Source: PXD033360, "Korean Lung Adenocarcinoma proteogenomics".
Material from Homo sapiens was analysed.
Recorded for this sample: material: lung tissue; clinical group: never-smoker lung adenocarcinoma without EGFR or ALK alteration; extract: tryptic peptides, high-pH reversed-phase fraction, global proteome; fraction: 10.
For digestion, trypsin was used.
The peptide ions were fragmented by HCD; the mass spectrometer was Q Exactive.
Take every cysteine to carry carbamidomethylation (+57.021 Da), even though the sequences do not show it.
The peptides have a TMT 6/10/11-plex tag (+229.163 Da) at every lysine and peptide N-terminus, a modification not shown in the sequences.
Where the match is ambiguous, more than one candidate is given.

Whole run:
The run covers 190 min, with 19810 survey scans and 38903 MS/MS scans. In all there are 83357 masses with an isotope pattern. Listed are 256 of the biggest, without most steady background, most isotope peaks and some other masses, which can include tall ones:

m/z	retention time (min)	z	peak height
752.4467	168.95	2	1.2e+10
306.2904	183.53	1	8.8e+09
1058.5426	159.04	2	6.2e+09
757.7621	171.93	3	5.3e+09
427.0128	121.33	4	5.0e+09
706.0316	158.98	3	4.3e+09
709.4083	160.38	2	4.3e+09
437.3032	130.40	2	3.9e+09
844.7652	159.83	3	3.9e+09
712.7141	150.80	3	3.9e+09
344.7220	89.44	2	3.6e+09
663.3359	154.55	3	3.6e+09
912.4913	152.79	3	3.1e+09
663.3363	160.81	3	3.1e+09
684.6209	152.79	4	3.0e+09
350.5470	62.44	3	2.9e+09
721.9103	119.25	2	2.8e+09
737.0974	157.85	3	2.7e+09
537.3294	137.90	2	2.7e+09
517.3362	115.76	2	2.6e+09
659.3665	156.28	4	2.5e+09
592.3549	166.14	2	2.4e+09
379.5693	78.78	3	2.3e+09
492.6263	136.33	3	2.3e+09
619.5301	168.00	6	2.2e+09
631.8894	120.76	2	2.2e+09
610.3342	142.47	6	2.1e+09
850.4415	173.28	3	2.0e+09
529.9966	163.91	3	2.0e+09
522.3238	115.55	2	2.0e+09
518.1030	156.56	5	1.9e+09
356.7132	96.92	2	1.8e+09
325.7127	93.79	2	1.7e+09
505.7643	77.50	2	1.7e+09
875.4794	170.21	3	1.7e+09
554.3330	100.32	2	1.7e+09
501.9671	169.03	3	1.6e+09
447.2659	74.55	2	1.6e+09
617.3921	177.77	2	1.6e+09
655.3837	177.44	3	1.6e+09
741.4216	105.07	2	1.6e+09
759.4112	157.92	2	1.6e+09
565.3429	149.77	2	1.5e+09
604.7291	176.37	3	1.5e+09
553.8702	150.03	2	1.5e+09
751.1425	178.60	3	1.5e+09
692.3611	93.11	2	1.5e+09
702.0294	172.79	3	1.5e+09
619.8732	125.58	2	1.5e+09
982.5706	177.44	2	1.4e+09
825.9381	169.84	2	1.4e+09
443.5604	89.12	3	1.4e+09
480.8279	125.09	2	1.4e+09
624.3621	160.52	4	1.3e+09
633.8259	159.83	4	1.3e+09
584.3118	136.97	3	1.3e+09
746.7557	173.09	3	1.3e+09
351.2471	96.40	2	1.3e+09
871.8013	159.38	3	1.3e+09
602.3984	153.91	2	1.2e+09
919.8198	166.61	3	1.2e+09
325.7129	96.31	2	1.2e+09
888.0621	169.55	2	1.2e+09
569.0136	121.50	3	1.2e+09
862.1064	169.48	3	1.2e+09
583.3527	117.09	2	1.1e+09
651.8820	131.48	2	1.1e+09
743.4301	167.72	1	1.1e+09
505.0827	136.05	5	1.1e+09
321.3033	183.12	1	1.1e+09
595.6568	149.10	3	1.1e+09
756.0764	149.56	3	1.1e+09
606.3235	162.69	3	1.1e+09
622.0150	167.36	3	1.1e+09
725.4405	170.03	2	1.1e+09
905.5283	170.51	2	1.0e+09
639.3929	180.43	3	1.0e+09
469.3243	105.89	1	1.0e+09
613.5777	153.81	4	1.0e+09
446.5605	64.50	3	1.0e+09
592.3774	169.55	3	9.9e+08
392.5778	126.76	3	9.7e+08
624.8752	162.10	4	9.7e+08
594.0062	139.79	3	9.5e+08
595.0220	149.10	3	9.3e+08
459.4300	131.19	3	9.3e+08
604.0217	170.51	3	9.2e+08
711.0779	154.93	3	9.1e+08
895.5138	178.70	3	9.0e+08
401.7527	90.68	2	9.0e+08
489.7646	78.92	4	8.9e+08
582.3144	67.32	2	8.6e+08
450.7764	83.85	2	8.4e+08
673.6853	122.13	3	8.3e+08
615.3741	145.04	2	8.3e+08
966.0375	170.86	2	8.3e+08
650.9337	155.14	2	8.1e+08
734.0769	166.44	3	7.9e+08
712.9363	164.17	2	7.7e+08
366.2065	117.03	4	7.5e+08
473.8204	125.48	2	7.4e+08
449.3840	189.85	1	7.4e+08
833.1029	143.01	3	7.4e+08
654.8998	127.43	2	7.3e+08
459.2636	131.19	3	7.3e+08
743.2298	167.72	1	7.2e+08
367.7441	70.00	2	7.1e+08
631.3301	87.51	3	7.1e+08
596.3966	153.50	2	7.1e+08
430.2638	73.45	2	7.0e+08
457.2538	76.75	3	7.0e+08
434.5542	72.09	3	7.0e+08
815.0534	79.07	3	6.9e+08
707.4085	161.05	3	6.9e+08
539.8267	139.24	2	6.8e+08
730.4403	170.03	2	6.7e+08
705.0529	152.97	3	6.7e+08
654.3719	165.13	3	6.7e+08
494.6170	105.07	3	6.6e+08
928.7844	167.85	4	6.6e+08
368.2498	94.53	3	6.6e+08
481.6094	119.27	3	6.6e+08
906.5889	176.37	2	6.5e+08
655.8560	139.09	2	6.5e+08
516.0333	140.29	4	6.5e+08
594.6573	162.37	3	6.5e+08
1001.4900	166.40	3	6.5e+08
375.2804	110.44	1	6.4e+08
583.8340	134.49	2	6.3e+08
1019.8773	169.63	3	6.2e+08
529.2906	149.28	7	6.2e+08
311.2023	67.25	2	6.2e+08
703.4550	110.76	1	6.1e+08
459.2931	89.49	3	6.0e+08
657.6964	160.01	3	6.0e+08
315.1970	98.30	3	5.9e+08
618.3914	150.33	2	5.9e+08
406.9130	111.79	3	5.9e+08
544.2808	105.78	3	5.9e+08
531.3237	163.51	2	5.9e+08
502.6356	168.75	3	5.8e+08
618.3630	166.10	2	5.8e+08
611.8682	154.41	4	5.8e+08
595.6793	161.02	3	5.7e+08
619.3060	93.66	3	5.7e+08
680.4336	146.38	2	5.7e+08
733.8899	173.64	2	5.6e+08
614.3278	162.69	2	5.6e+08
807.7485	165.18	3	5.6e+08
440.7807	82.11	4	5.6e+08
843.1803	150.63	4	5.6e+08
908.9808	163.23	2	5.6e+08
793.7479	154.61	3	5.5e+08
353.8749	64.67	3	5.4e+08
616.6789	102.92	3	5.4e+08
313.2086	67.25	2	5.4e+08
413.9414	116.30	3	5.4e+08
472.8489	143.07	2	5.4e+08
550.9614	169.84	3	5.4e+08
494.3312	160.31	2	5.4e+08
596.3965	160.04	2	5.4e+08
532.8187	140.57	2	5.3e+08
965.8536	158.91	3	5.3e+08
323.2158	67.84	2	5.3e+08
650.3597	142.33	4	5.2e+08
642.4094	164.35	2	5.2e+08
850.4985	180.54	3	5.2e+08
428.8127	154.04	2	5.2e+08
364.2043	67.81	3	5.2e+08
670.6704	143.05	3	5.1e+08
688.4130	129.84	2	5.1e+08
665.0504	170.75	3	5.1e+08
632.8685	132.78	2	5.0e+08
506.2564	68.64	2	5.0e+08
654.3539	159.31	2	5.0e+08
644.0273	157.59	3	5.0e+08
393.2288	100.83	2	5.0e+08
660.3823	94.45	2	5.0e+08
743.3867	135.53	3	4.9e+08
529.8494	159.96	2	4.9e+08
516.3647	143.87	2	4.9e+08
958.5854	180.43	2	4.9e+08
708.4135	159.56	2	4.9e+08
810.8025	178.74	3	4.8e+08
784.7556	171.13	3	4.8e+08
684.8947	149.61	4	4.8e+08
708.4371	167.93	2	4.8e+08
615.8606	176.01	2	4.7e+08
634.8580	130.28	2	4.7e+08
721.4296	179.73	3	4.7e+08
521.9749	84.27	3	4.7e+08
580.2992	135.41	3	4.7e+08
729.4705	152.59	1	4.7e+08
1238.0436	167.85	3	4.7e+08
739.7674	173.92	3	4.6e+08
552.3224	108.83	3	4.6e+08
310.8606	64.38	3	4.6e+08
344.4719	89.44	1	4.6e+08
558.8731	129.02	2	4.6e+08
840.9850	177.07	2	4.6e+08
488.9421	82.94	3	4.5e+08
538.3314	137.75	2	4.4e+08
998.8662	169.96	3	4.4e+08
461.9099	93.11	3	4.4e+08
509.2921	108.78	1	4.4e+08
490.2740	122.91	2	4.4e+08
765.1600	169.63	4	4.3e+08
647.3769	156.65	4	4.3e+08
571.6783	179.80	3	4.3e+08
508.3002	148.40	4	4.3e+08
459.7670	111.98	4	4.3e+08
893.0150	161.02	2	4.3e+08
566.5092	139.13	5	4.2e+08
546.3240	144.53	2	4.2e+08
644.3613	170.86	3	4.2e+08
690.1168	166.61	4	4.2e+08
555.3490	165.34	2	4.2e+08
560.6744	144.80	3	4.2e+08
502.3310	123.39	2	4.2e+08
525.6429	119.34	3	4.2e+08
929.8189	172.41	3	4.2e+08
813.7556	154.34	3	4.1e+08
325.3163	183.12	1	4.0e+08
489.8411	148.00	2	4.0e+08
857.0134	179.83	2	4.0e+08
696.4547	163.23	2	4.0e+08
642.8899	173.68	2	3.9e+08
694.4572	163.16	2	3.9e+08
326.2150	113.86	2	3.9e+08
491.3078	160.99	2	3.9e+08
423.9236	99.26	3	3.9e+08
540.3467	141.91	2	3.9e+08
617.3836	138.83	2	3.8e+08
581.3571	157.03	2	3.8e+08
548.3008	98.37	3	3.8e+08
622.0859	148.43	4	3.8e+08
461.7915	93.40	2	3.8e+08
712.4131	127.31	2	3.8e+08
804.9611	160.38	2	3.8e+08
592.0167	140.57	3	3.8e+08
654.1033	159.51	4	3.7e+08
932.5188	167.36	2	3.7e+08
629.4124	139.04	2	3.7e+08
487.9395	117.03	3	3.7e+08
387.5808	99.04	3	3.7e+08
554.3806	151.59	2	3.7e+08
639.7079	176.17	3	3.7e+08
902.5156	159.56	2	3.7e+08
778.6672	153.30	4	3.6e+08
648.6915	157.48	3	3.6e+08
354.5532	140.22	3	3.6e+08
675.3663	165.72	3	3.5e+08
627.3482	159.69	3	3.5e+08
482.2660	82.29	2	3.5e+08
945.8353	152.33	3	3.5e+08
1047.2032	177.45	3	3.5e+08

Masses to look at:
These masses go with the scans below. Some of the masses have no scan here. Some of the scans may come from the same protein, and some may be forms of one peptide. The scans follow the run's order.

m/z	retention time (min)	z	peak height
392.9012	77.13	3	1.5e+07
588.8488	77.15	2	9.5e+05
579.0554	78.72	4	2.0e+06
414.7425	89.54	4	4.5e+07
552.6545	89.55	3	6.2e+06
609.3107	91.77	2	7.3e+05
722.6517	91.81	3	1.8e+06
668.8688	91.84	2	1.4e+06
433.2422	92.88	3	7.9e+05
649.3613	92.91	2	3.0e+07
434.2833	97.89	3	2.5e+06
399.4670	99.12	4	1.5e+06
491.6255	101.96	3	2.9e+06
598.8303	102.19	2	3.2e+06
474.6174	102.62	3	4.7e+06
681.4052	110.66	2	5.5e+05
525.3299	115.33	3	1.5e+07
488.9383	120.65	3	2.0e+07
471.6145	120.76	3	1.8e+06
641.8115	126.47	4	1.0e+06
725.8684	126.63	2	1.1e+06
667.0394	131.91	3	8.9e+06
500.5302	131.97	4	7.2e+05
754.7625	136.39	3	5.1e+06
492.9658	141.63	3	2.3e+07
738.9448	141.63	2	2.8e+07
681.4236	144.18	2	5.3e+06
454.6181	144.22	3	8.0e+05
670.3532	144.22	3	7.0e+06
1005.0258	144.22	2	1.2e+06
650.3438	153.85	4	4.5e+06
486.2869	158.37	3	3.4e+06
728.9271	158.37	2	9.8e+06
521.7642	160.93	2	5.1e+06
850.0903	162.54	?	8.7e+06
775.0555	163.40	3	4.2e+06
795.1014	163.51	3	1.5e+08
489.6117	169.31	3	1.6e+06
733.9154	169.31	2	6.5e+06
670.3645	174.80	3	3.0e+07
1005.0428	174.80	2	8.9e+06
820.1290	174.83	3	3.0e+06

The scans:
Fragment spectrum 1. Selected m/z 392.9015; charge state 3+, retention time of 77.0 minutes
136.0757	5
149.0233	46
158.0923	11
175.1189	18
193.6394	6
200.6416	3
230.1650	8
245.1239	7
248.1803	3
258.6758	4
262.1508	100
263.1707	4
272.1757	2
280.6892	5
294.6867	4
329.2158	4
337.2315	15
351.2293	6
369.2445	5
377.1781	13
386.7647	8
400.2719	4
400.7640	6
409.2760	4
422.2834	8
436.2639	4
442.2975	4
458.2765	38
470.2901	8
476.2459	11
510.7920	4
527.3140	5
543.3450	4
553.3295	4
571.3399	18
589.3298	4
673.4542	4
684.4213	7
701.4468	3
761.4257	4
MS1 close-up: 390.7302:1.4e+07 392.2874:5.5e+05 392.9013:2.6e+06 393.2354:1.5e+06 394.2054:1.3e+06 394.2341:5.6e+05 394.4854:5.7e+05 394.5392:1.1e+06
Peak identities:
175.12  y1 +R
262.15  y2 +S
377.18  y3 +D
476.25  y4 +V
589.33  y5 +L
193.64  b1^2 +R
294.69  b3^2 +TT
701.45  b4 +L
351.23  b4^2
400.76  b5^2 +V
458.28  b6^2 +D
158.09  y1-17
245.12  y2-17
470.29  b2-17
571.34  b3-17
684.42  b4-17
673.45  a4
Proposed sequence: RTTLVDSR (0.99)
Protein: Nucleoporin SEH1 (SEH1L, Q96EE3)

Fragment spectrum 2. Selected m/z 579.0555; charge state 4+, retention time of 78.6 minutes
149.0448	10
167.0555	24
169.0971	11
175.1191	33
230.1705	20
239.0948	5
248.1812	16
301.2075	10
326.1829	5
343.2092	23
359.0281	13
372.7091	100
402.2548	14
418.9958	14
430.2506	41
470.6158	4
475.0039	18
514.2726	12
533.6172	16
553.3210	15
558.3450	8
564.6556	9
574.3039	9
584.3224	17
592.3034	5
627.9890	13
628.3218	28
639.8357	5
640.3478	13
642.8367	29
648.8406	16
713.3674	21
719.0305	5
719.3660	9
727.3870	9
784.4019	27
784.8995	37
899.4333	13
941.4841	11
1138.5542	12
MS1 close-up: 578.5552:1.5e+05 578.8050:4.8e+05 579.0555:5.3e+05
Peak identities:
175.12  y1 +R
343.21  y3 +PA
372.71  y7^2
642.84  y13^2
533.62  y16^3 +GTR
941.48  y19^2 +PGE
627.99  y19^3
301.21  b1 +A
430.25  b2 +E
584.32  b4 +PG
713.37  b5 +E
514.27  b8^2 +GTR
648.84  b11^2 +PAT
784.40  b14^2 +VGD
326.18  y3-17
553.32  y5-17
640.35  y6-17
727.39  y7-17
899.43  y9-17
639.84  b11-18^2
402.25  a2
574.30  p-17^4
169.10  internal-PA
230.17  tag ion
628.32  y19^3 13C
784.90  b14^2 13C
Proposed sequence: AEPGEGTRPATVGDSSARPAR with an M+2 precursor (0.90)
Protein: Death-inducer obliterator 1 (DIDO1, Q9BTC0)

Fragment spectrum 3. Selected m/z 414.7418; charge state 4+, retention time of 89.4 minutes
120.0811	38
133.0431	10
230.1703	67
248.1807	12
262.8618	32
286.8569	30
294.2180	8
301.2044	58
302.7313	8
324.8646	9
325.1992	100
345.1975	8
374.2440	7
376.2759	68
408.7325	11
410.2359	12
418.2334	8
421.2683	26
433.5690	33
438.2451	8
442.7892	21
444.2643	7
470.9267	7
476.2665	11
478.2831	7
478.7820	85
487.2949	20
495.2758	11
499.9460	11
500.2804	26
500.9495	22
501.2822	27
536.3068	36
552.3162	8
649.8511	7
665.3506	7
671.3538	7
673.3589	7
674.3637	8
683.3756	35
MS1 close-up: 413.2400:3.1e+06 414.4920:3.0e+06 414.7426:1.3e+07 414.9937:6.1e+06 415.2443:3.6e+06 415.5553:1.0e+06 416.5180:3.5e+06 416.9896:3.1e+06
Peak identities:
376.28  y1 +K
536.31  y2 +C
683.38  y3 +F
294.22  b1^2 +K
286.86  b3^3 +RD
487.29  b4^2 +D
325.20  b4^3
421.27  b3-17^2
478.78  b4-17^2
552.32  b5-17^2
120.08  imm(F)
133.04  imm(C(cam))
230.17  tag ion
Proposed sequence: KRDDFCK (0.95)
Protein: Guanylate-binding protein 3 (GBP3, Q9H0R5) (or a close relative)

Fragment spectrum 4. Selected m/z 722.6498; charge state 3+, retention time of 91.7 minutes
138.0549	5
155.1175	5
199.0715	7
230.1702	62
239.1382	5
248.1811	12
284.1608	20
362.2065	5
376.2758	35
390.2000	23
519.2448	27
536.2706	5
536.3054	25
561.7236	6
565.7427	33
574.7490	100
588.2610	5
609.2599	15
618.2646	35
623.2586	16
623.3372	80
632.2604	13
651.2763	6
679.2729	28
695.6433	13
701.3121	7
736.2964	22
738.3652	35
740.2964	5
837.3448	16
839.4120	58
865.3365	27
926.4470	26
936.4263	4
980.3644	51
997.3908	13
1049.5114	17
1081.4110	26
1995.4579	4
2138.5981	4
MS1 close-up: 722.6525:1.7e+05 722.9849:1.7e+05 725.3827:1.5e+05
Peak identities:
376.28  y1 +K
536.31  y2 +C
623.34  y3 +S
738.37  y4 +D
839.41  y5 +T
926.45  y6 +S
390.20  b1 +C
519.24  b2 +E
679.27  b3 +C
736.30  b4 +G
865.34  b5 +E
980.36  b6 +D
362.21  a1
651.28  a3
837.34  a5
701.31  p-64^3
230.17  tag ion
Proposed sequence: CECGEDM(ox)LSTDSCK (0.90)
Protein: Integrin beta-6 (ITGB6, P18564)

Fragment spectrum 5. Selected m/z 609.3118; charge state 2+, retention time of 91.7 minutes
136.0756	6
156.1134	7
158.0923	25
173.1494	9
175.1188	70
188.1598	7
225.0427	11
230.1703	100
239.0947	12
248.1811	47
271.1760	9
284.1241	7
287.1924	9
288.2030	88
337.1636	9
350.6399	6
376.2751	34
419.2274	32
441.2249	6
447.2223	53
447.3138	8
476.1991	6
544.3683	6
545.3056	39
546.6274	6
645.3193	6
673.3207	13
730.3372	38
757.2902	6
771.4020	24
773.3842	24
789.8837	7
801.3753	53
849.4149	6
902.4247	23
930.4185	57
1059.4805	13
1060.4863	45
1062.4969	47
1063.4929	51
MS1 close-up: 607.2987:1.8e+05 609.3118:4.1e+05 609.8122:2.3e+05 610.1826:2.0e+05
Peak identities:
175.12  y1 +R
288.20  y2 +L
545.31  y5 +GAE
771.40  y7 +PE
287.19  b1 +G
447.22  b2 +C
673.32  b4 +PE
730.34  b5 +G
801.38  b6 +A
930.42  b7 +E
158.09  y1-17
271.18  y2-17
419.23  a2
645.32  a4
773.38  a6
902.42  a7
284.12  internal-PEG
230.17  tag ion
Proposed sequence: GCPEGAELR (0.99)
Protein: Prenylcysteine oxidase 1 (PCYOX1, Q9UHG3)

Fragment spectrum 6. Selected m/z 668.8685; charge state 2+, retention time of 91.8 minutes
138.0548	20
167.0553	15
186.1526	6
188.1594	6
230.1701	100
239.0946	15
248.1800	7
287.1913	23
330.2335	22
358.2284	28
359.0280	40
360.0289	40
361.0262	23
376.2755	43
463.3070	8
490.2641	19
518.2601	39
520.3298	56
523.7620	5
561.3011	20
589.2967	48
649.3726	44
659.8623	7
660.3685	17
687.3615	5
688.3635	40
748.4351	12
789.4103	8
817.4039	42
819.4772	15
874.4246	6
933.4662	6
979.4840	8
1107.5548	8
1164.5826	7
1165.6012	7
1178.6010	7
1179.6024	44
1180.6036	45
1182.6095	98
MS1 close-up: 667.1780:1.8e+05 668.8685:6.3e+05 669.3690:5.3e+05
Peak identities:
376.28  y1 +K
463.31  y2 +S
520.33  y3 +G
649.37  y4 +E
748.44  y5 +V
819.48  y6 +A
287.19  b1 +G
358.23  b2 +A
518.26  b3 +C
589.30  b4 +A
688.36  b5 +V
817.40  b6 +E
874.42  b7 +G
330.23  a2
561.30  a4
660.37  a5
789.41  a6
659.86  p-18^2
230.17  tag ion
Proposed sequence: GACAVEGSK (0.99)
Protein: Helicase-like transcription factor (HLTF, Q14527)

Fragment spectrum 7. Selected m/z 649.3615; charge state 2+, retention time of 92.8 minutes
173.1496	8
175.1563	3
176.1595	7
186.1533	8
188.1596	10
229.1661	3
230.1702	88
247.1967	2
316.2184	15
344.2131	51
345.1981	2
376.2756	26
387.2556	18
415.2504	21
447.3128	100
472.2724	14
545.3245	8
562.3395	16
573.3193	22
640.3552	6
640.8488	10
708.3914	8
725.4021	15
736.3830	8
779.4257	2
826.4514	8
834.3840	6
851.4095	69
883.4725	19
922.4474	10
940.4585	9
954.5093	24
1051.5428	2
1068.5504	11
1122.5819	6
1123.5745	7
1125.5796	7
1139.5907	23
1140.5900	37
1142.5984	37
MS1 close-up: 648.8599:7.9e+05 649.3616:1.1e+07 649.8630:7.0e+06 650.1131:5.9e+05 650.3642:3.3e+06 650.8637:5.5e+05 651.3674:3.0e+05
Peak identities:
376.28  y1 +K
447.31  y2 +A
562.34  y3 +D
725.40  y4 +Y
826.45  y5 +T
883.47  y6 +G
954.51  y7 +A
344.21  b1 +N
415.25  b2 +A
472.27  b3 +G
573.32  b4 +T
736.38  b5 +Y
851.41  b6 +D
922.45  b7 +A
834.38  b6-17
316.22  a1
387.26  a2
545.32  a4
708.39  a5
640.36  p-18^2
640.85  p-17^2
230.17  tag ion
Proposed sequence: NAGTYDAK (0.99)
Protein: Tubulin polymerization-promoting protein family member 3 (TPPP3, Q9BW30)

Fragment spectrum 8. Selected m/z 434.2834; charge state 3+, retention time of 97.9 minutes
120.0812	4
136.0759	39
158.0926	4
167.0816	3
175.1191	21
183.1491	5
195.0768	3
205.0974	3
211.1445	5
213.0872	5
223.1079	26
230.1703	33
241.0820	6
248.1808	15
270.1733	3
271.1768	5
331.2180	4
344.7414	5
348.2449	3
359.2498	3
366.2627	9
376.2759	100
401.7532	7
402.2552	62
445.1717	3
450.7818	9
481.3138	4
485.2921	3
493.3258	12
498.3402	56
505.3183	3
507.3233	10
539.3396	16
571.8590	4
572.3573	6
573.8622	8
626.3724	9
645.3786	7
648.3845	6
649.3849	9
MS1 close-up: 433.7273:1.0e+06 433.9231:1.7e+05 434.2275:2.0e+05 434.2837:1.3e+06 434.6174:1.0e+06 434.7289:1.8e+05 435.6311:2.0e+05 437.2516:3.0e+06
Peak identities:
175.12  y1 +R
498.34  y4 +PII
331.22  b1 +T
344.74  b2^2 +K
402.26  b3^2 +D
450.78  b4^2 +P
507.32  b5^2 +I
158.09  y1-17
271.18  y2-17
481.31  y4-17
230.17  tag ion
Proposed sequence: TKDPIIR (0.50) or TKDPLLR (0.50)
Protein: Armadillo repeat-containing X-linked protein 1 (ARMCX1, Q9P291) (or a close relative)

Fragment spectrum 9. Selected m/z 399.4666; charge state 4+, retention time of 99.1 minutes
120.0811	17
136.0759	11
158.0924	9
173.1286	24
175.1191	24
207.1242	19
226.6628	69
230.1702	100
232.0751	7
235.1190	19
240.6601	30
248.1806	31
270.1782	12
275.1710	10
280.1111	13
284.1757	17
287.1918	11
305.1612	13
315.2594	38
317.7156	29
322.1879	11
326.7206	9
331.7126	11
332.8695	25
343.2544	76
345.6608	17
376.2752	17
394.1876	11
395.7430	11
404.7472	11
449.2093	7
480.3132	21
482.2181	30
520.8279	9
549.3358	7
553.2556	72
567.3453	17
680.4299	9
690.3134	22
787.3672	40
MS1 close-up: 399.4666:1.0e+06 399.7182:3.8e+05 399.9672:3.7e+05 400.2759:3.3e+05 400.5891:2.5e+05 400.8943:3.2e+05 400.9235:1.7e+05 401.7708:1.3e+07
Peak identities:
175.12  y1 +R
322.19  y2 +F
482.22  y3 +C
553.26  y4 +A
690.31  y5 +H
345.66  y5^2
787.37  y6 +P
394.19  y6^2
343.25  b1 +L
480.31  b2 +H
240.66  b2^2
567.35  b3 +S
284.18  b3^2
680.43  b4 +L
404.75  b5^2 +Q
158.09  y1-17
305.16  y2-17
549.34  b3-18
275.17  b3-18^2
331.71  b4-18^2
395.74  b5-18^2
315.26  a1
207.12  internal-PH-28
232.08  internal-AC
235.12  internal-PH
120.08  imm(F)
230.17  tag ion
Proposed sequence: LHSLQPHACFR (0.99)
Protein: Cytoplasmic dynein 1 heavy chain 1 (DYNC1H1, Q14204)

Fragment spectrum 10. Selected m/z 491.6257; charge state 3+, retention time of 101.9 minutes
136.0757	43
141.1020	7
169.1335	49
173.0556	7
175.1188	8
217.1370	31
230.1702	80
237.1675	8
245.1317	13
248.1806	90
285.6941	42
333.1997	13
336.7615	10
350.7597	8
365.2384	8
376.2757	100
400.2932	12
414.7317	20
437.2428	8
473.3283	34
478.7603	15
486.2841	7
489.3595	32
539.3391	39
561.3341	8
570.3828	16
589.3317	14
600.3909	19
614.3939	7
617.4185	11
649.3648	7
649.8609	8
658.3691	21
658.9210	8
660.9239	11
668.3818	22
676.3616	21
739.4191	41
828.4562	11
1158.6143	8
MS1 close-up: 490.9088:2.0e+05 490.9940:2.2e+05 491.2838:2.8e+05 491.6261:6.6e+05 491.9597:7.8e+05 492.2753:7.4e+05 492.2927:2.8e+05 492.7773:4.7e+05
Peak identities:
376.28  y1 +K
489.36  y2 +I
617.42  y3 +Q
600.39  y3-17
589.33  b3-17
676.36  b4-17
136.08  imm(Y)
230.17  tag ion
Proposed sequence: RGYSYQIK (0.90)
Protein: Adhesion G-protein coupled receptor F1 (ADGRF1, Q5T601)

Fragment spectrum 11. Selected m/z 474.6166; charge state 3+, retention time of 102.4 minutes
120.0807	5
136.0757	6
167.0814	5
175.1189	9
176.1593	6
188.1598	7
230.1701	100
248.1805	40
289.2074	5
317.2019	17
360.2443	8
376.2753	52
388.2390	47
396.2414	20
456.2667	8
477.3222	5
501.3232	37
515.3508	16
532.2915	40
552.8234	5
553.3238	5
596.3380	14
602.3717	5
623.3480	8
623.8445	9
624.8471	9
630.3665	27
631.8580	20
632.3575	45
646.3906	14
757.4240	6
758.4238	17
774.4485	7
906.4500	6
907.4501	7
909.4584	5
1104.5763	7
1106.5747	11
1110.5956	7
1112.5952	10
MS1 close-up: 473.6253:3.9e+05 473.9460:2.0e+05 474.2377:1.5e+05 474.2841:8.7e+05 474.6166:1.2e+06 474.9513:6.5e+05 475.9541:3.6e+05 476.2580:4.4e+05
Peak identities:
376.28  y1 +K
396.24  y4^2 +QMR
552.82  y7^2 +ALE
317.20  b1 +S
388.24  b2 +A
501.32  b3 +L
630.37  b4 +E
758.42  b5 +Q
515.35  y2-17
646.39  y3-17
774.45  y4-17
289.21  a1
360.24  a2
602.37  a4
230.17  tag ion
553.32  y7^2 13C
Proposed sequence: SALEQMRK with an M+1 precursor (0.99)
Protein: Cytoplasmic dynein 1 heavy chain 1 (DYNC1H1, Q14204)

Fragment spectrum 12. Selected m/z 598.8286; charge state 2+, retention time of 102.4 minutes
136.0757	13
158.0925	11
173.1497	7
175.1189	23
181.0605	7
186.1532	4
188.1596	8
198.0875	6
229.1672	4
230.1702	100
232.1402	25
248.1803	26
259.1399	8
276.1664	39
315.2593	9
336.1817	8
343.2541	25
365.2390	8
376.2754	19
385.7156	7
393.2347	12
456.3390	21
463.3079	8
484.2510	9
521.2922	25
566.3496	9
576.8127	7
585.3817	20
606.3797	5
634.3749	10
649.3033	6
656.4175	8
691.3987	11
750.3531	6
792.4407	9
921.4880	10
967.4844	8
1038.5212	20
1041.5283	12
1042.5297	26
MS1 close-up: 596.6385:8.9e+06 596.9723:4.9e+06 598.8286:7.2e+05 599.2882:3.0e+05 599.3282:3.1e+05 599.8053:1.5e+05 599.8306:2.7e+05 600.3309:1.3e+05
Peak identities:
175.12  y1 +R
276.17  y2 +T
393.23  b1 +Y
521.29  b2 +Q
634.37  b3 +I
691.40  b4 +G
792.44  b5 +T
921.49  b6 +E
158.09  y1-17
259.14  y2-17
365.24  a1
606.38  a3
136.08  imm(Y)
230.17  tag ion
Proposed sequence: YQIGTETR (0.99)
Protein: Prenylcysteine oxidase 1 (PCYOX1, Q9UHG3)

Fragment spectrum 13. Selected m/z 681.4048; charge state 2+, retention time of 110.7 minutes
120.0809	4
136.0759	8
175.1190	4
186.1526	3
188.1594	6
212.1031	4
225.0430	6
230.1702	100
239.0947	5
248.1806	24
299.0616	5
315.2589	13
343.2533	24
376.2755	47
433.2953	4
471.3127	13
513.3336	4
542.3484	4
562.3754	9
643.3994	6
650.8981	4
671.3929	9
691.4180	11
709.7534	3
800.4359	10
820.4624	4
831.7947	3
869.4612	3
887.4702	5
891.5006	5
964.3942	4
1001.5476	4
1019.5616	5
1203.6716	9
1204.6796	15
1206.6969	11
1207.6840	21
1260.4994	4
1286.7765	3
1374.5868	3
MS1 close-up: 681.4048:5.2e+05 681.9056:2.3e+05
Peak identities:
376.28  y1 +K
562.38  y3 +SV
691.42  y4 +E
820.46  y5 +E
891.50  y6 +A
1019.56  y7 +Q
343.25  b1 +I
471.31  b2 +Q
542.35  b3 +A
671.39  b4 +E
800.44  b5 +E
887.47  b6 +S
1001.55  y7-18
869.46  b6-18
315.26  a1
643.40  a4
230.17  tag ion
Proposed sequence: IQAEESVK (0.99)
Protein: Centrosomal protein of 57 kDa (CEP57, Q86XR8)

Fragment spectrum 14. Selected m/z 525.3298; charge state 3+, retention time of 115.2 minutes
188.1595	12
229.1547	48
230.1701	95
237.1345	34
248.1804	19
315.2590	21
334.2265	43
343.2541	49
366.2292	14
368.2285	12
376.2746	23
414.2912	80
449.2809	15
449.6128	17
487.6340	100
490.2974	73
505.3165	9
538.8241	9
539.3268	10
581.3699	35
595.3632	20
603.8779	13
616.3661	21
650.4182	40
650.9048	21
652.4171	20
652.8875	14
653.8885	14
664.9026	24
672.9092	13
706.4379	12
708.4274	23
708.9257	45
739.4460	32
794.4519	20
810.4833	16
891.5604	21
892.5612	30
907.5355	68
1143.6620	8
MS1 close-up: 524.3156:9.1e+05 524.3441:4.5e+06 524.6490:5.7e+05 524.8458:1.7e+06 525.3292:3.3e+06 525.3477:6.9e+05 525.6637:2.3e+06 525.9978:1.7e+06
Peak identities:
229.15  y2 +PI
652.42  y6
739.45  y7 +S
810.48  y8 +A
907.54  y9 +P
616.37  y12^2 +APR
343.25  b1 +I
414.29  b2 +A
334.23  b4^2 +PR
490.30  b8^2
538.82  b9^2 +P
595.36  b10^2 +I
368.23  y3-17
1143.66  y11-17
650.42  b4-17
664.90  b11-17^2
315.26  a1
230.17  tag ion
539.33  b9^2 13C
Proposed sequence: IAPRPASGPIRPI (0.99)
Protein: Large ribosomal subunit protein eL13 (RPL13, P26373)

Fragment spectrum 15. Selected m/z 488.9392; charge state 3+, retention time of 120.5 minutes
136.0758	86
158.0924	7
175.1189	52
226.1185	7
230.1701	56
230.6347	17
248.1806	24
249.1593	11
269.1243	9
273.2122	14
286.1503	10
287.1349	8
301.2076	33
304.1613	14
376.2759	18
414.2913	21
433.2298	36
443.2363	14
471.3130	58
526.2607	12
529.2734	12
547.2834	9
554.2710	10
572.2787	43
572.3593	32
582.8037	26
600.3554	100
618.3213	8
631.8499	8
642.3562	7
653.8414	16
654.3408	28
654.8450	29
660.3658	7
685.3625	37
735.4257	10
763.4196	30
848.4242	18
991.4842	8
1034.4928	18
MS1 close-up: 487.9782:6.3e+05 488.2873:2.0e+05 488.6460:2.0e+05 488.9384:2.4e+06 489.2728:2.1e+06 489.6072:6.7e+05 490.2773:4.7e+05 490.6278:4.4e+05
Peak identities:
175.12  y1 +R
304.16  y2 +E
230.63  y3^2 +R
433.23  y6^2 +YLE
526.26  y8^2 +GE
582.80  y9^2 +L
301.21  b1 +A
414.29  b2 +L
471.31  b3 +G
600.36  b4 +E
763.42  b5 +Y
158.09  y1-17
286.15  y2-18
287.13  y2-17
443.24  y3-17
572.28  y4-17
685.36  y5-17
848.42  y6-17
1034.49  y8-17
273.21  a1
572.36  a4
735.43  a5
136.08  imm(Y)
230.17  tag ion
Proposed sequence: ALGEYLERER (0.99)
Protein: Cytoplasmic dynein 1 heavy chain 1 (DYNC1H1, Q14204)

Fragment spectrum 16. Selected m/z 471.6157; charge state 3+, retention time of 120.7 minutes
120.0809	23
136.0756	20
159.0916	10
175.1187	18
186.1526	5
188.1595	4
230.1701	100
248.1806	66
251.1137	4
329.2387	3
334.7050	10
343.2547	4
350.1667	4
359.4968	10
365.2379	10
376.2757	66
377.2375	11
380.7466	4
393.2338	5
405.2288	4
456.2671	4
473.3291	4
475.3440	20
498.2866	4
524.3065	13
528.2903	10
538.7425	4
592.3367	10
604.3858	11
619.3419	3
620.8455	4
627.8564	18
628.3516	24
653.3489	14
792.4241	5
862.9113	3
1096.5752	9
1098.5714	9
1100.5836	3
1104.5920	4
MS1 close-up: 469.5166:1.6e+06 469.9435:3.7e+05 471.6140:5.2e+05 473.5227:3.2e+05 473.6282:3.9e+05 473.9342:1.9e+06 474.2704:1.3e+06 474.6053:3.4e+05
Peak identities:
376.28  y1 +K
475.34  y2 +V
604.39  y3 +E
380.75  y4^2 +R
377.24  b1 +F
524.31  b2 +F
653.35  b3 +E
405.23  b4^2 +R
792.42  b4-17
120.08  imm(F)
230.17  tag ion
Proposed sequence: FFEREVK (0.99)
Protein: Cytoplasmic dynein 1 heavy chain 1 (DYNC1H1, Q14204)

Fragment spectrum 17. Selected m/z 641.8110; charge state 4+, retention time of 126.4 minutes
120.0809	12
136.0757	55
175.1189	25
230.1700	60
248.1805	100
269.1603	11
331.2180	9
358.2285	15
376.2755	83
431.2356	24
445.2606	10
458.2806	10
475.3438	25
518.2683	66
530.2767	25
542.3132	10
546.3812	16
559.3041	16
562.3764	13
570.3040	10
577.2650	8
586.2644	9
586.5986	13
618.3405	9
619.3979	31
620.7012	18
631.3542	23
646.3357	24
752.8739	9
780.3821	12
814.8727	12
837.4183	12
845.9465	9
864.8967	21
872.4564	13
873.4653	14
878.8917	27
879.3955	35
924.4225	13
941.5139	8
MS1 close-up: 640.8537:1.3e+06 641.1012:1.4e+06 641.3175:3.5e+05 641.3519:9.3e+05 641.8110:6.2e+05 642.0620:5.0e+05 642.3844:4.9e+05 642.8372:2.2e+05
Peak identities:
175.12  y1 +R
431.24  y4 +GAQ
518.27  y5 +S
631.35  y6 +L
530.28  y10^2
358.23  b1 +Q
445.26  b2 +S
559.30  b3 +N
646.34  b4 +S
924.42  b6 +YD
618.34  a4
120.08  imm(F)
136.08  imm(Y)
230.17  tag ion
Proposed sequence: QSNSYDMFM(ox)RGEEILSGAQR (0.45) or QSNSYDM(ox)FMRGEEILSGAQR (0.45)
Protein: Aspartate--tRNA ligase, cytoplasmic (DARS1, P14868)

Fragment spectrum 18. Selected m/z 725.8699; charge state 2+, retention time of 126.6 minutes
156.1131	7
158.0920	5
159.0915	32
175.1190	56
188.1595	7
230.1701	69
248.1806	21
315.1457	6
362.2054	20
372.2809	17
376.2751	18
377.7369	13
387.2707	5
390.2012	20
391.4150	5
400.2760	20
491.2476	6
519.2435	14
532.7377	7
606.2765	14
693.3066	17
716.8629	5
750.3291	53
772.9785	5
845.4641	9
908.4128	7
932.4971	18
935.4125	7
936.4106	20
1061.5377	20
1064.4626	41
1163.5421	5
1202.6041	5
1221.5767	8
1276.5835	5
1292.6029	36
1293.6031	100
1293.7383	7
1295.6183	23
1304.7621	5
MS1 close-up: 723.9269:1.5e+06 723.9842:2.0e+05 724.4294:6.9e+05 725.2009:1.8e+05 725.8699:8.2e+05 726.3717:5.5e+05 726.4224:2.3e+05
Peak identities:
175.12  y1 +R
387.27  y3 +VI
845.46  y7
932.50  y8 +S
1061.54  y9 +E
390.20  b1 +C
519.24  b2 +E
606.28  b3 +S
693.31  b4 +S
750.33  b5 +G
936.41  b6 +W
1064.46  b7 +Q
1163.54  b8 +V
158.09  y1-17
362.21  a1
491.25  a2
908.41  a6
716.86  p-18^2
315.15  internal-WQ
159.09  imm(W)
230.17  tag ion
Proposed sequence: CESSGWQVIR (0.99)
Protein: Adhesion G-protein coupled receptor F1 (ADGRF1, Q5T601)

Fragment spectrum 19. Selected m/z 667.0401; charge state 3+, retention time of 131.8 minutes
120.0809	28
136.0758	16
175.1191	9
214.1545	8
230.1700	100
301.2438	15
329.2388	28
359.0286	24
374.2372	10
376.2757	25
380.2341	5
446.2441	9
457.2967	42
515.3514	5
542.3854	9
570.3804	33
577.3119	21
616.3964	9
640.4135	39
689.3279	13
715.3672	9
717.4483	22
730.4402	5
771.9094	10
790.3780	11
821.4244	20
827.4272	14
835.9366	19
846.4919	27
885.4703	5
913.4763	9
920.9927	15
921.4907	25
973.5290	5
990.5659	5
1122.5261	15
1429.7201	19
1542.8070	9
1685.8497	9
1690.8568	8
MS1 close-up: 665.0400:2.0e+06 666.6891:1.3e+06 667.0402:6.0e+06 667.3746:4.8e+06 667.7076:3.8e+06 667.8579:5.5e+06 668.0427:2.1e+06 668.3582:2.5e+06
Peak identities:
376.28  y1 +K
374.24  y4^2 +NTR
577.31  y7^2 +YNE
1429.72  y9 +FE
715.37  y9^2
1542.81  y10 +I
771.91  y10^2
835.94  y11^2 +Q
329.24  b1 +V
457.30  b2 +Q
570.38  b3 +I
717.45  b4 +F
846.49  b5 +E
515.35  y2-17
616.40  y3-17
730.44  y4-17
973.53  y6-17
827.43  y11-17^2
301.24  a1
542.39  a3
120.08  imm(F)
136.08  imm(Y)
230.17  tag ion
Proposed sequence: VQIFEYNENTRK (0.99)
Protein: Nucleoporin SEH1 (SEH1L, Q96EE3)

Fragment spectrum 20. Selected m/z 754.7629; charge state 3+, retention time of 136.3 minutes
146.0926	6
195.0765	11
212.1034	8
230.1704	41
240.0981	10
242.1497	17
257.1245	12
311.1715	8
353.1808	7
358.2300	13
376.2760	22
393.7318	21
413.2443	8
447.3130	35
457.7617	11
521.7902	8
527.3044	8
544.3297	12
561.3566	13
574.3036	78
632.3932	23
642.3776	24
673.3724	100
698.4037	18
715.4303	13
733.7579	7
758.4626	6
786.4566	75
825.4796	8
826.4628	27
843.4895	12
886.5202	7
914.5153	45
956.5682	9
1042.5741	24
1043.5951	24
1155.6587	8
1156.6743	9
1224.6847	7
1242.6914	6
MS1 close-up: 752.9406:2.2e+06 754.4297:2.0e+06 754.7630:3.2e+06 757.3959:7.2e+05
Peak identities:
376.28  y1 +K
447.31  y2 +A
561.36  y3 +N
632.39  y4 +A
358.23  b1 +Q
574.30  b3 +TD
673.37  b4 +V
786.46  b5 +L
914.52  b6 +Q
1042.57  b7 +Q
1155.66  b8 +L
1242.69  b9 +S
544.33  y3-17
715.43  y5-64
843.49  y6-64
956.57  y7-64
1224.68  b9-18
758.46  a5
886.52  a6
242.15  internal-LQ
257.12  internal-QQ
230.17  tag ion
Proposed sequence: QTDVLQQLSIQM(ox)ANAK (0.90)
Protein: Cytoplasmic dynein 1 heavy chain 1 (DYNC1H1, Q14204)

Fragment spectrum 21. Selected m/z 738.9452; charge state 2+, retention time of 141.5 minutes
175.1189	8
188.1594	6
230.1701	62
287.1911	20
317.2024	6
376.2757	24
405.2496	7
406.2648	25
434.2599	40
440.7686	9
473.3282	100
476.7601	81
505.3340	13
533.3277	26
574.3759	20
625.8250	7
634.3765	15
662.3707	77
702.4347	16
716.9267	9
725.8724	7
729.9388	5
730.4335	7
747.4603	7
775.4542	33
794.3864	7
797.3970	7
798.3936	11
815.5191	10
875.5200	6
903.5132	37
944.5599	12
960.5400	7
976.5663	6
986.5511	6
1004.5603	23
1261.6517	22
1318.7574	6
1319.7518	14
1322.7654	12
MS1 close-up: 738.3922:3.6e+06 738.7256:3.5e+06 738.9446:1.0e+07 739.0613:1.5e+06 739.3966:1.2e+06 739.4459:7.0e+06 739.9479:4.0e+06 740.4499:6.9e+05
Peak identities:
376.28  y1 +K
473.33  y2 +P
574.38  y3 +T
702.43  y4 +Q
815.52  y5 +I
944.56  y6 +E
287.19  b1 +G
434.26  b2 +F
533.33  b3 +V
662.37  b4 +E
775.45  b5 +I
903.51  b6 +Q
1004.56  b7 +T
986.55  b7-18
406.26  a2
505.33  a3
634.38  a4
747.46  a5
875.52  a6
976.57  a7
729.94  p-18^2
730.43  p-17^2
230.17  tag ion
Proposed sequence: GFVEIQTPK (0.99)
Protein: Aspartate--tRNA ligase, cytoplasmic (DARS1, P14868)

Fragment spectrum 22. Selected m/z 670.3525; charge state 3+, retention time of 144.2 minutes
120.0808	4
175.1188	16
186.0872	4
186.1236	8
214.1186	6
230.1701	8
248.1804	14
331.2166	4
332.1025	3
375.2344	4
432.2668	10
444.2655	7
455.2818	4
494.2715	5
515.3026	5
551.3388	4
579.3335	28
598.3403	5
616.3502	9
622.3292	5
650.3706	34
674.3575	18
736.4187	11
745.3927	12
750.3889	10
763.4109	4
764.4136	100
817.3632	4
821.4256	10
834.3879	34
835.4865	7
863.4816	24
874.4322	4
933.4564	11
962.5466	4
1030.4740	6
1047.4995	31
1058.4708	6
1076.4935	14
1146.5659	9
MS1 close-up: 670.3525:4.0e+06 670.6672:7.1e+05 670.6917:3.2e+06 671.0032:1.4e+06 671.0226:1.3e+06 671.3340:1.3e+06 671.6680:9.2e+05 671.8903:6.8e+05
Peak identities:
175.12  y1 +R
375.23  y3 +SI
674.36  y6 +GNQ
834.39  y7 +C
933.46  y8 +V
1047.50  y9 +N
1146.57  y10 +V
331.22  b1 +T
432.27  b2 +T
579.33  b3 +F
650.37  b4 +A
764.41  b5 +N
863.48  b6 +V
962.55  b7 +V
817.36  y7-17
1030.47  y9-17
551.34  a3
736.42  a5
835.49  a6
186.09  internal-AN
186.12  internal-NV-28
214.12  internal-NV
332.10  internal-CGN
120.08  imm(F)
230.17  tag ion
Proposed sequence: TTFANVVNVCGNQSIR (0.99)
Protein: Eosinophil cationic protein (RNASE3, P12724)
Probable second peptide in the scan: VDATEESDLAQQYGVR, charge 3, m/z 670.67; its peaks: b2 444.27, y4 494.27, b3 515.30, b4 616.35, y5 622.33, b5 745.39, y6 750.39, y7 821.43, b6 874.43, b8 1076.49

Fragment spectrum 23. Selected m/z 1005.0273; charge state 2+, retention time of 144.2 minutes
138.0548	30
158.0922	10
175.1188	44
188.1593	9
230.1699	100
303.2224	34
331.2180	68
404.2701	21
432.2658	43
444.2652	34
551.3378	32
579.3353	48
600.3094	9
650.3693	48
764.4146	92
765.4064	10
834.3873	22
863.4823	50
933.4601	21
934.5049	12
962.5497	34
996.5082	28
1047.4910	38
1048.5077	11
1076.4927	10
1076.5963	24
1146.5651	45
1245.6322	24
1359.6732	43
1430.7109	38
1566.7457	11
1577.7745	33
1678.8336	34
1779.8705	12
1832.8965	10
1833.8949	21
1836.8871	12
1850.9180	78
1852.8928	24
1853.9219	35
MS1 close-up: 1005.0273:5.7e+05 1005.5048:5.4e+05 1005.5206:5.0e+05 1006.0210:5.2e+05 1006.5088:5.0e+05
Same neutral mass as scan 22, at another charge and at about the same time. Recurring here: scan 22's b5, b6, b7, y1, y7, y8, y9 and y10.
Peak identities:
175.12  y1 +R
834.39  y7
933.46  y8 +V
1047.49  y9 +N
1146.57  y10 +V
1245.63  y11 +V
1359.67  y12 +N
1430.71  y13 +A
1577.77  y14 +F
1678.83  y15 +T
331.22  b1 +T
432.27  b2 +T
579.34  b3 +F
650.37  b4 +A
764.41  b5 +N
863.48  b6 +V
962.55  b7 +V
1076.60  b8 +N
158.09  y1-17
600.31  y5-17
303.22  a1
404.27  a2
551.34  a3
996.51  p-17^2
230.17  tag ion
Proposed sequence: TTFANVVNVCGNQSIR (0.99)
Protein: Eosinophil cationic protein (RNASE3, P12724)

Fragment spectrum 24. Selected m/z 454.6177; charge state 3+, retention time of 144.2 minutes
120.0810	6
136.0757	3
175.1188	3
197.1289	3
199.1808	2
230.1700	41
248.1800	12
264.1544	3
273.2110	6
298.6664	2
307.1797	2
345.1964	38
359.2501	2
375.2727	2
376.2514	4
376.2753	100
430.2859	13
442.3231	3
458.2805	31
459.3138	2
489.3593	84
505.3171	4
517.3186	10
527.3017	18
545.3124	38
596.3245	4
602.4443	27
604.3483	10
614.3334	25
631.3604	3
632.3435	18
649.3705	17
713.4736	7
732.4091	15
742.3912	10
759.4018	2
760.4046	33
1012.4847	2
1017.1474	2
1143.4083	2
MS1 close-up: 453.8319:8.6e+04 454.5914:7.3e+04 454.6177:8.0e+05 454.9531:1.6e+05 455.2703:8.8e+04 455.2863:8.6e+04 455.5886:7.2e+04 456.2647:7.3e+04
Peak identities:
376.28  y1 +K
489.36  y2 +L
602.44  y3 +L
345.20  b1 +D
458.28  b2 +L
545.31  b3 +S
632.34  b4 +S
760.40  b5 +Q
359.25  y1-17
713.47  y4-17
527.30  b3-18
614.33  b4-18
742.39  b5-18
430.29  a2
517.32  a3
604.35  a4
732.41  a5
230.17  tag ion
Proposed sequence: DLSSQLLK (0.99)
Protein: Cytoplasmic dynein 1 heavy chain 1 (DYNC1H1, Q14204)

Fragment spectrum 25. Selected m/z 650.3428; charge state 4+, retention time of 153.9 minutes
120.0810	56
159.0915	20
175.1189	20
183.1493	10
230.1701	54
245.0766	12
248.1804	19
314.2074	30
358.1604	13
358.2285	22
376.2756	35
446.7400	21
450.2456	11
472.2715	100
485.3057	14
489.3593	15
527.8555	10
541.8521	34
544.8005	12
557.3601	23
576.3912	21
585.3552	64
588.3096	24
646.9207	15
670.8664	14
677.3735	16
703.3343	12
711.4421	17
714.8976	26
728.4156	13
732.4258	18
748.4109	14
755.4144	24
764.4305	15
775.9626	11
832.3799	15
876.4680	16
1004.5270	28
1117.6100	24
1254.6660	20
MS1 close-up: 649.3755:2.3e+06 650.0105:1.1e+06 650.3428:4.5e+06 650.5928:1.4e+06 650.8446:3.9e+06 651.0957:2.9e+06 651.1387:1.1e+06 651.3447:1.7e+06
Peak identities:
175.12  y1 +R
450.25  y3 +QF
677.37  y5 +NI
748.41  y6 +A
876.47  y7 +Q
1004.53  y8 +Q
1117.61  y9 +L
1254.67  y10 +H
358.23  b1 +Q
472.27  b2 +N
585.36  b3 +L
732.43  b4 +F
557.36  a3
120.08  imm(F)
159.09  imm(W)
230.17  tag ion
Proposed sequence: QNLFTTWSHHLQQANIQFR (0.99)
Protein: Cytoplasmic dynein 1 heavy chain 1 (DYNC1H1, Q14204)

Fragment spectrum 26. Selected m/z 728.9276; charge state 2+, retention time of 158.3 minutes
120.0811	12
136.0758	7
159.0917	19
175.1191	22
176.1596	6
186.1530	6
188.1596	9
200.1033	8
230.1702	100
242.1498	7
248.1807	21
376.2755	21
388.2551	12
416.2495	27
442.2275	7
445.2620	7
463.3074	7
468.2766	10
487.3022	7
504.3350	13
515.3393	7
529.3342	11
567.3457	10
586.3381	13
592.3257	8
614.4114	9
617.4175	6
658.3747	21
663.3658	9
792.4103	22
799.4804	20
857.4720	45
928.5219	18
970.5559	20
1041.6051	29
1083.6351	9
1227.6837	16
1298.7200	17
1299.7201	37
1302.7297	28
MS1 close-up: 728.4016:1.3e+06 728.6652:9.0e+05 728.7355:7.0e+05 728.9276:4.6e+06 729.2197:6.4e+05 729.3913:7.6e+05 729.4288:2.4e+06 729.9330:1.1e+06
Peak identities:
175.12  y1 +R
487.30  y4 +IQA
799.48  y7 +AQI
928.52  y8 +E
1041.61  y9 +L
416.25  b1 +W
529.33  b2 +L
658.37  b3 +E
857.47  b5 +AQ
970.56  b6 +I
1083.64  b7 +I
388.26  a1
442.23  internal-LEAQ
159.09  imm(W)
230.17  tag ion
Proposed sequence: WLEAQIIQAR (0.99)
Protein: Coiled-coil and C2 domain-containing protein 1B (CC2D1B, Q5T0F9)

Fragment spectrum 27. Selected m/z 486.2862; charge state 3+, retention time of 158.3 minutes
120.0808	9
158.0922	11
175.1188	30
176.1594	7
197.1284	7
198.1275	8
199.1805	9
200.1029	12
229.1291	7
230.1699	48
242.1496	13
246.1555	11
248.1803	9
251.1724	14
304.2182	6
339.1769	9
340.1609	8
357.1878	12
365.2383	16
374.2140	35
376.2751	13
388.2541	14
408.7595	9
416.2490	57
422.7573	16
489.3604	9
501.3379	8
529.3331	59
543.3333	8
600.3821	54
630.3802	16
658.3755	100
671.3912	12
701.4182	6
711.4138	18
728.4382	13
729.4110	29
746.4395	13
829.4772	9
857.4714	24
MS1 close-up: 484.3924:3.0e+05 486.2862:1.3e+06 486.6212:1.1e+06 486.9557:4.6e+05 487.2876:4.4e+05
Same neutral mass as scan 26, at another charge and at about the same time. Recurring here: scan 26's b1, b2, b3, b5 and y1.
Peak identities:
175.12  y1 +R
246.16  y2 +A
374.21  y3 +Q
600.38  y5 +II
728.44  y6 +Q
416.25  b1 +W
529.33  b2 +L
658.38  b3 +E
729.41  b4 +A
857.47  b5 +Q
158.09  y1-17
229.13  y2-17
357.19  y3-17
388.25  a1
501.34  a2
630.38  a3
701.42  a4
829.48  a5
200.10  internal-AQ
242.15  internal-QI
230.17  tag ion
Proposed sequence: WLEAQIIQAR (0.99)
Protein: Coiled-coil and C2 domain-containing protein 1B (CC2D1B, Q5T0F9)

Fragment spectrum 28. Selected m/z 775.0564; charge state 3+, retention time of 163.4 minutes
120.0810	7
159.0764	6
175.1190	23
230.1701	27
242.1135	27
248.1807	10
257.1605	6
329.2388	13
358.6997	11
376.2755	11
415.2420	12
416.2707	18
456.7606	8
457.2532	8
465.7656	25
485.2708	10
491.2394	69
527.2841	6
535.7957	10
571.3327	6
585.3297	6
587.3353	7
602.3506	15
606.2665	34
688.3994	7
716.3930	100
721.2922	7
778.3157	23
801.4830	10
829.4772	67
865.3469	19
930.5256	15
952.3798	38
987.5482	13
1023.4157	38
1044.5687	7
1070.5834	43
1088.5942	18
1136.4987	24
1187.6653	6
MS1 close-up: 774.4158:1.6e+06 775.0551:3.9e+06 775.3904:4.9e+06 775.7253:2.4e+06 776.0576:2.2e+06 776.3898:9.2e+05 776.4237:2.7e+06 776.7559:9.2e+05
Peak identities:
175.12  y1 +R
491.24  y4 +GCV
606.27  y5 +D
721.29  y6 +D
778.32  y7 +G
865.35  y8 +S
952.38  y9 +S
1023.42  y10 +A
1136.50  y11 +L
329.24  b1 +V
416.27  b2 +S
602.35  b3 +W
716.39  b4 +N
829.48  b5 +I
930.53  b6 +T
987.55  b7 +G
1088.59  b8 +T
1187.67  b9 +V
257.16  y2-17
1070.58  b8-18
688.40  a4
801.48  a5
159.08  internal-TG
230.17  tag ion
Proposed sequence: VSWNITGTVLASSGDDGCVR (0.99)
Protein: Nucleoporin SEH1 (SEH1L, Q96EE3)

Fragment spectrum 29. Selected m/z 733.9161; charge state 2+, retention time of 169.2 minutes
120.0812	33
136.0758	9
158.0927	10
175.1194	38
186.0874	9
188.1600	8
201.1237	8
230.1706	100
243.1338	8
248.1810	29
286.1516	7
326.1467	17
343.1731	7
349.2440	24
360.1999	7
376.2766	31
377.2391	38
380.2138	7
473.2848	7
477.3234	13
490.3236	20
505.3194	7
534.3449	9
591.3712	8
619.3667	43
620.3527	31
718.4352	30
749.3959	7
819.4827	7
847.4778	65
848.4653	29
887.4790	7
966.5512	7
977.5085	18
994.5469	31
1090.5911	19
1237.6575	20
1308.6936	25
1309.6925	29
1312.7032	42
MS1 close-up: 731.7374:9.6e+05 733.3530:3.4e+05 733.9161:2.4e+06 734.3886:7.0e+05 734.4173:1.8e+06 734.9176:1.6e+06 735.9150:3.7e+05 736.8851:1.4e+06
Peak identities:
175.12  y1 +R
360.20  y3 +GQ
473.28  y4 +L
620.35  y5 +F
749.40  y6 +E
848.47  y7 +V
977.51  y8 +E
1090.59  y9 +L
377.24  b1 +F
490.32  b2 +L
619.37  b3 +E
718.44  b4 +V
847.48  b5 +E
994.55  b6 +F
158.09  y1-17
286.15  y2-17
343.17  y3-17
349.24  a1
591.37  a3
819.48  a5
966.55  a6
186.09  internal-GQ
243.13  internal-LE
120.08  imm(F)
230.17  tag ion
Proposed sequence: FLEVEFLGQR (0.99)
Protein: Isoform 2 of SWI/SNF-related matrix-associated actin-dependent regulator of chromatin subfamily A member 1 (SMARCA1, P28370-1)

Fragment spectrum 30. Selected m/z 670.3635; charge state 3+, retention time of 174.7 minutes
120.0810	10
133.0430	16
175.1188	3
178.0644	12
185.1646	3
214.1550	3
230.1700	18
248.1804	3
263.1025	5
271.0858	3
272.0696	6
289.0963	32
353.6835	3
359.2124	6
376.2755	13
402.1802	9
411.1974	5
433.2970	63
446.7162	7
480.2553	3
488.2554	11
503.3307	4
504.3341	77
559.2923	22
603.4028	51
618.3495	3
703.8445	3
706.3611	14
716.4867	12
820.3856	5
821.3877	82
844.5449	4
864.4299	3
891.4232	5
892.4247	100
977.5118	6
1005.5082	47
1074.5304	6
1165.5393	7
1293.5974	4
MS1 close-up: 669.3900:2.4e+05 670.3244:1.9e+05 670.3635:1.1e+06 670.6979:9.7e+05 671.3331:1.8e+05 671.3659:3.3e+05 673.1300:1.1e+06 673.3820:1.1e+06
Peak identities:
376.28  y1 +K
433.30  y2 +G
504.33  y3 +A
603.40  y4 +V
716.49  y5 +L
844.54  y6 +Q
359.21  b1 +E
488.26  b2 +E
559.29  b3 +A
706.36  b4 +F
821.39  b5 +D
892.42  b6 +A
1005.51  b7 +I
1165.54  b8 +C
1293.60  b9 +Q
864.43  a6
977.51  a7
263.10  internal-FD
289.10  internal-CQ
402.18  internal-ICQ
120.08  imm(F)
133.04  imm(C(cam))
230.17  tag ion
Proposed sequence: EEAFDAICQLVAGK (0.99)
Protein: Tubulin polymerization-promoting protein family member 3 (TPPP3, Q9BW30)

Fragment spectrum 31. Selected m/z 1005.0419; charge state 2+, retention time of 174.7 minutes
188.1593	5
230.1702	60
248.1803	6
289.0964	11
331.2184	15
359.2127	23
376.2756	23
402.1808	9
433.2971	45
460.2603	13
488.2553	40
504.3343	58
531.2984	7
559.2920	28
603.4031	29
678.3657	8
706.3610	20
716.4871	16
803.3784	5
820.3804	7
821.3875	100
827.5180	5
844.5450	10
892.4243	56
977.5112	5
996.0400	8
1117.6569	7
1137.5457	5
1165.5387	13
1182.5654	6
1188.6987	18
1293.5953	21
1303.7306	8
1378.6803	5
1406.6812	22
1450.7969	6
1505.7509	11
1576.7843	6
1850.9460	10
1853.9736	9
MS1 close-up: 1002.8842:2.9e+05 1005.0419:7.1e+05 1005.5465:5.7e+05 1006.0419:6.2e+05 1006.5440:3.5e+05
Same neutral mass as scan 30, in a different charge state and at about the same time. Recurring here: scan 30's b8, b9, y1, y2, y3, y4, y5 and y6.
Peak identities:
376.28  y1 +K
433.30  y2 +G
504.33  y3 +A
603.40  y4 +V
716.49  y5 +L
844.55  y6 +Q
1117.66  y8 +IC
1188.70  y9 +A
1303.73  y10 +D
1450.80  y11 +F
359.21  b1 +E
488.26  b2 +E
559.29  b3 +A
706.36  b4 +F
821.39  b5 +D
892.42  b6 +A
1165.54  b8 +IC
1293.60  b9 +Q
1406.68  b10 +L
1505.75  b11 +V
1576.78  b12 +A
827.52  y6-17
803.38  b5-18
331.22  a1
460.26  a2
531.30  a3
678.37  a4
1137.55  a8
1378.68  a10
996.04  p-18^2
289.10  internal-CQ
402.18  internal-ICQ
230.17  tag ion
Proposed sequence: EEAFDAICQLVAGK (0.99)
Protein: Tubulin polymerization-promoting protein family member 3 (TPPP3, Q9BW30)

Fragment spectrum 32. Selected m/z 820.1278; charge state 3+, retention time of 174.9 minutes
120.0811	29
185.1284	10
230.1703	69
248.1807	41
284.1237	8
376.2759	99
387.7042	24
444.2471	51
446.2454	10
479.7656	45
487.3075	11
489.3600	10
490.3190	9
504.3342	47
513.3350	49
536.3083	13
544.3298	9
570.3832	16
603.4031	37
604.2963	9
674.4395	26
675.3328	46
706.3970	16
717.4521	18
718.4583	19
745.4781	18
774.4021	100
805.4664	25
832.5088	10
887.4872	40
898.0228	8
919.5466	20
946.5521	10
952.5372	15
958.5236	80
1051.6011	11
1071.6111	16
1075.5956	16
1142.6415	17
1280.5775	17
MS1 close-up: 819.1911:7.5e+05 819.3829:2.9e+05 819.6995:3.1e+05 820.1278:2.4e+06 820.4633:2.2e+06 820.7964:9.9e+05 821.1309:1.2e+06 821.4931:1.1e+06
Peak identities:
376.28  y1 +K
504.33  y2 +Q
603.40  y3 +V
674.44  y4 +A
745.48  y5 +A
832.51  y6 +S
946.55  y7 +N
1075.60  y8 +E
604.30  b3 +MEN
675.33  b4 +A
774.40  b5 +V
887.49  b6 +L
958.52  b7 +A
1071.61  b8 +L
1142.64  b9 +A
487.31  y2-17
185.13  internal-LA
230.17  tag ion
Proposed sequence: MENAVLALAQIENSAAVQK (0.99)
Protein: Guanylate-binding protein 3 (GBP3, Q9H0R5) (or a close relative)

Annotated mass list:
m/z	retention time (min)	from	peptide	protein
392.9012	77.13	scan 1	RTTLVDSR	SEH1L
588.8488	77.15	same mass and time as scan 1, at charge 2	RTTLVDSR	SEH1L
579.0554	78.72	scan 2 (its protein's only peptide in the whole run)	AEPGEGTRPATVGDSSARPAR with an M+2 precursor	DIDO1 (rests on one peptide)
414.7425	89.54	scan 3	KRDDFCK	GBP3 (or a close relative)
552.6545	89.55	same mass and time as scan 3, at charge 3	KRDDFCK	GBP3 (or a close relative)
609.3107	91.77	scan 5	GCPEGAELR	PCYOX1
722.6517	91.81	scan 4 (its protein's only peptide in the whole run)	CECGEDM(ox)LSTDSCK	ITGB6 (rests on one peptide)
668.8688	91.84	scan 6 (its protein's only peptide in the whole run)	GACAVEGSK	HLTF (rests on one peptide)
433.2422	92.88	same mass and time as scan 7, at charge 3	NAGTYDAK	TPPP3
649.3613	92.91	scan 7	NAGTYDAK	TPPP3
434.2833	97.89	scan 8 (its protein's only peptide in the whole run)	TKDPIIR (I or L uncertain)	ARMCX1 (or a close relative) (rests on one peptide)
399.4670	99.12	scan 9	LHSLQPHACFR	DYNC1H1
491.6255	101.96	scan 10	RGYSYQIK	ADGRF1
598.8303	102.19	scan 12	YQIGTETR	PCYOX1
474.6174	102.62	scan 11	SALEQMRK with an M+1 precursor	DYNC1H1
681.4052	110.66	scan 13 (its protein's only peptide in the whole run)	IQAEESVK	CEP57 (rests on one peptide)
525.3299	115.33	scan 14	IAPRPASGPIRPI	RPL13
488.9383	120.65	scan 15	ALGEYLERER	DYNC1H1
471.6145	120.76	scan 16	FFEREVK	DYNC1H1
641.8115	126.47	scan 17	QSNSYDMFM(ox)RGEEILSGAQR (site uncertain)	DARS1
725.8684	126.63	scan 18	CESSGWQVIR	ADGRF1
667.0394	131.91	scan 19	VQIFEYNENTRK	SEH1L
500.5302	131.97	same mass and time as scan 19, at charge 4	VQIFEYNENTRK	SEH1L
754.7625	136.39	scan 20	QTDVLQQLSIQM(ox)ANAK	DYNC1H1
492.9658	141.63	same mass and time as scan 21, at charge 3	GFVEIQTPK	DARS1
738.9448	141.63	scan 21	GFVEIQTPK	DARS1
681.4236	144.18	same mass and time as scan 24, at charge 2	DLSSQLLK	DYNC1H1
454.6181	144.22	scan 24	DLSSQLLK	DYNC1H1
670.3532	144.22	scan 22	TTFANVVNVCGNQSIR	RNASE3
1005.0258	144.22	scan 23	TTFANVVNVCGNQSIR	RNASE3
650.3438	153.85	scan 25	QNLFTTWSHHLQQANIQFR	DYNC1H1
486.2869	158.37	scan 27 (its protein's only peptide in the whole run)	WLEAQIIQAR	CC2D1B (rests on one peptide)
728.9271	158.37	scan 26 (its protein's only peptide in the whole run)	WLEAQIIQAR	CC2D1B (rests on one peptide)
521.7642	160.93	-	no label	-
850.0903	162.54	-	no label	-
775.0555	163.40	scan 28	VSWNITGTVLASSGDDGCVR	SEH1L
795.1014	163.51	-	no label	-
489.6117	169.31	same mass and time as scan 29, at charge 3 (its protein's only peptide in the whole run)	FLEVEFLGQR	SMARCA1 (rests on one peptide)
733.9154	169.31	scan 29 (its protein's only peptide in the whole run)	FLEVEFLGQR	SMARCA1 (rests on one peptide)
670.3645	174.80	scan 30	EEAFDAICQLVAGK	TPPP3
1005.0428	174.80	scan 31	EEAFDAICQLVAGK	TPPP3
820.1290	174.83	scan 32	MENAVLALAQIENSAAVQK	GBP3 (or a close relative)

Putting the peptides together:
- Scans 1, 19 and 28: 3 peptides of Nucleoporin SEH1 (SEH1L, Q96EE3). These scans cover residues 106-113, 197-208 and 284-303 of its 360 residues.
- Scans 3 and 32: 2 peptides of Guanylate-binding protein 3 (GBP3, Q9H0R5). These scans cover residues 310-328 and 389-395 of its 595 residues. Each could also come from a close relative.
- Scans 5 and 12: 2 peptides of Prenylcysteine oxidase 1 (PCYOX1, Q9UHG3). These scans cover residues 23-31 and 297-304 of its 505 residues.
- Scans 7, 30 and 31: 2 peptides of Tubulin polymerization-promoting protein family member 3 (TPPP3, Q9BW30). These scans cover residues 93-106 and 166-173 of its 176 residues.
- Scans 9, 11, 15, 16, 20, 24 and 25: 7 peptides of Cytoplasmic dynein 1 heavy chain 1 (DYNC1H1, Q14204). These scans cover residues 60-67, 387-394, 1614-1623, 1850-1865, 3526-3544, 4113-4123 and 4412-4418 of its 4646 residues.
- Scans 10 and 18: 2 peptides of Adhesion G-protein coupled receptor F1 (ADGRF1, Q5T601). These scans cover residues 287-296 and 443-450 of its 910 residues.
- Scans 17 and 21: 2 peptides of Aspartate--tRNA ligase, cytoplasmic (DARS1, P14868). These scans cover residues 214-222 and 412-431 of its 501 residues.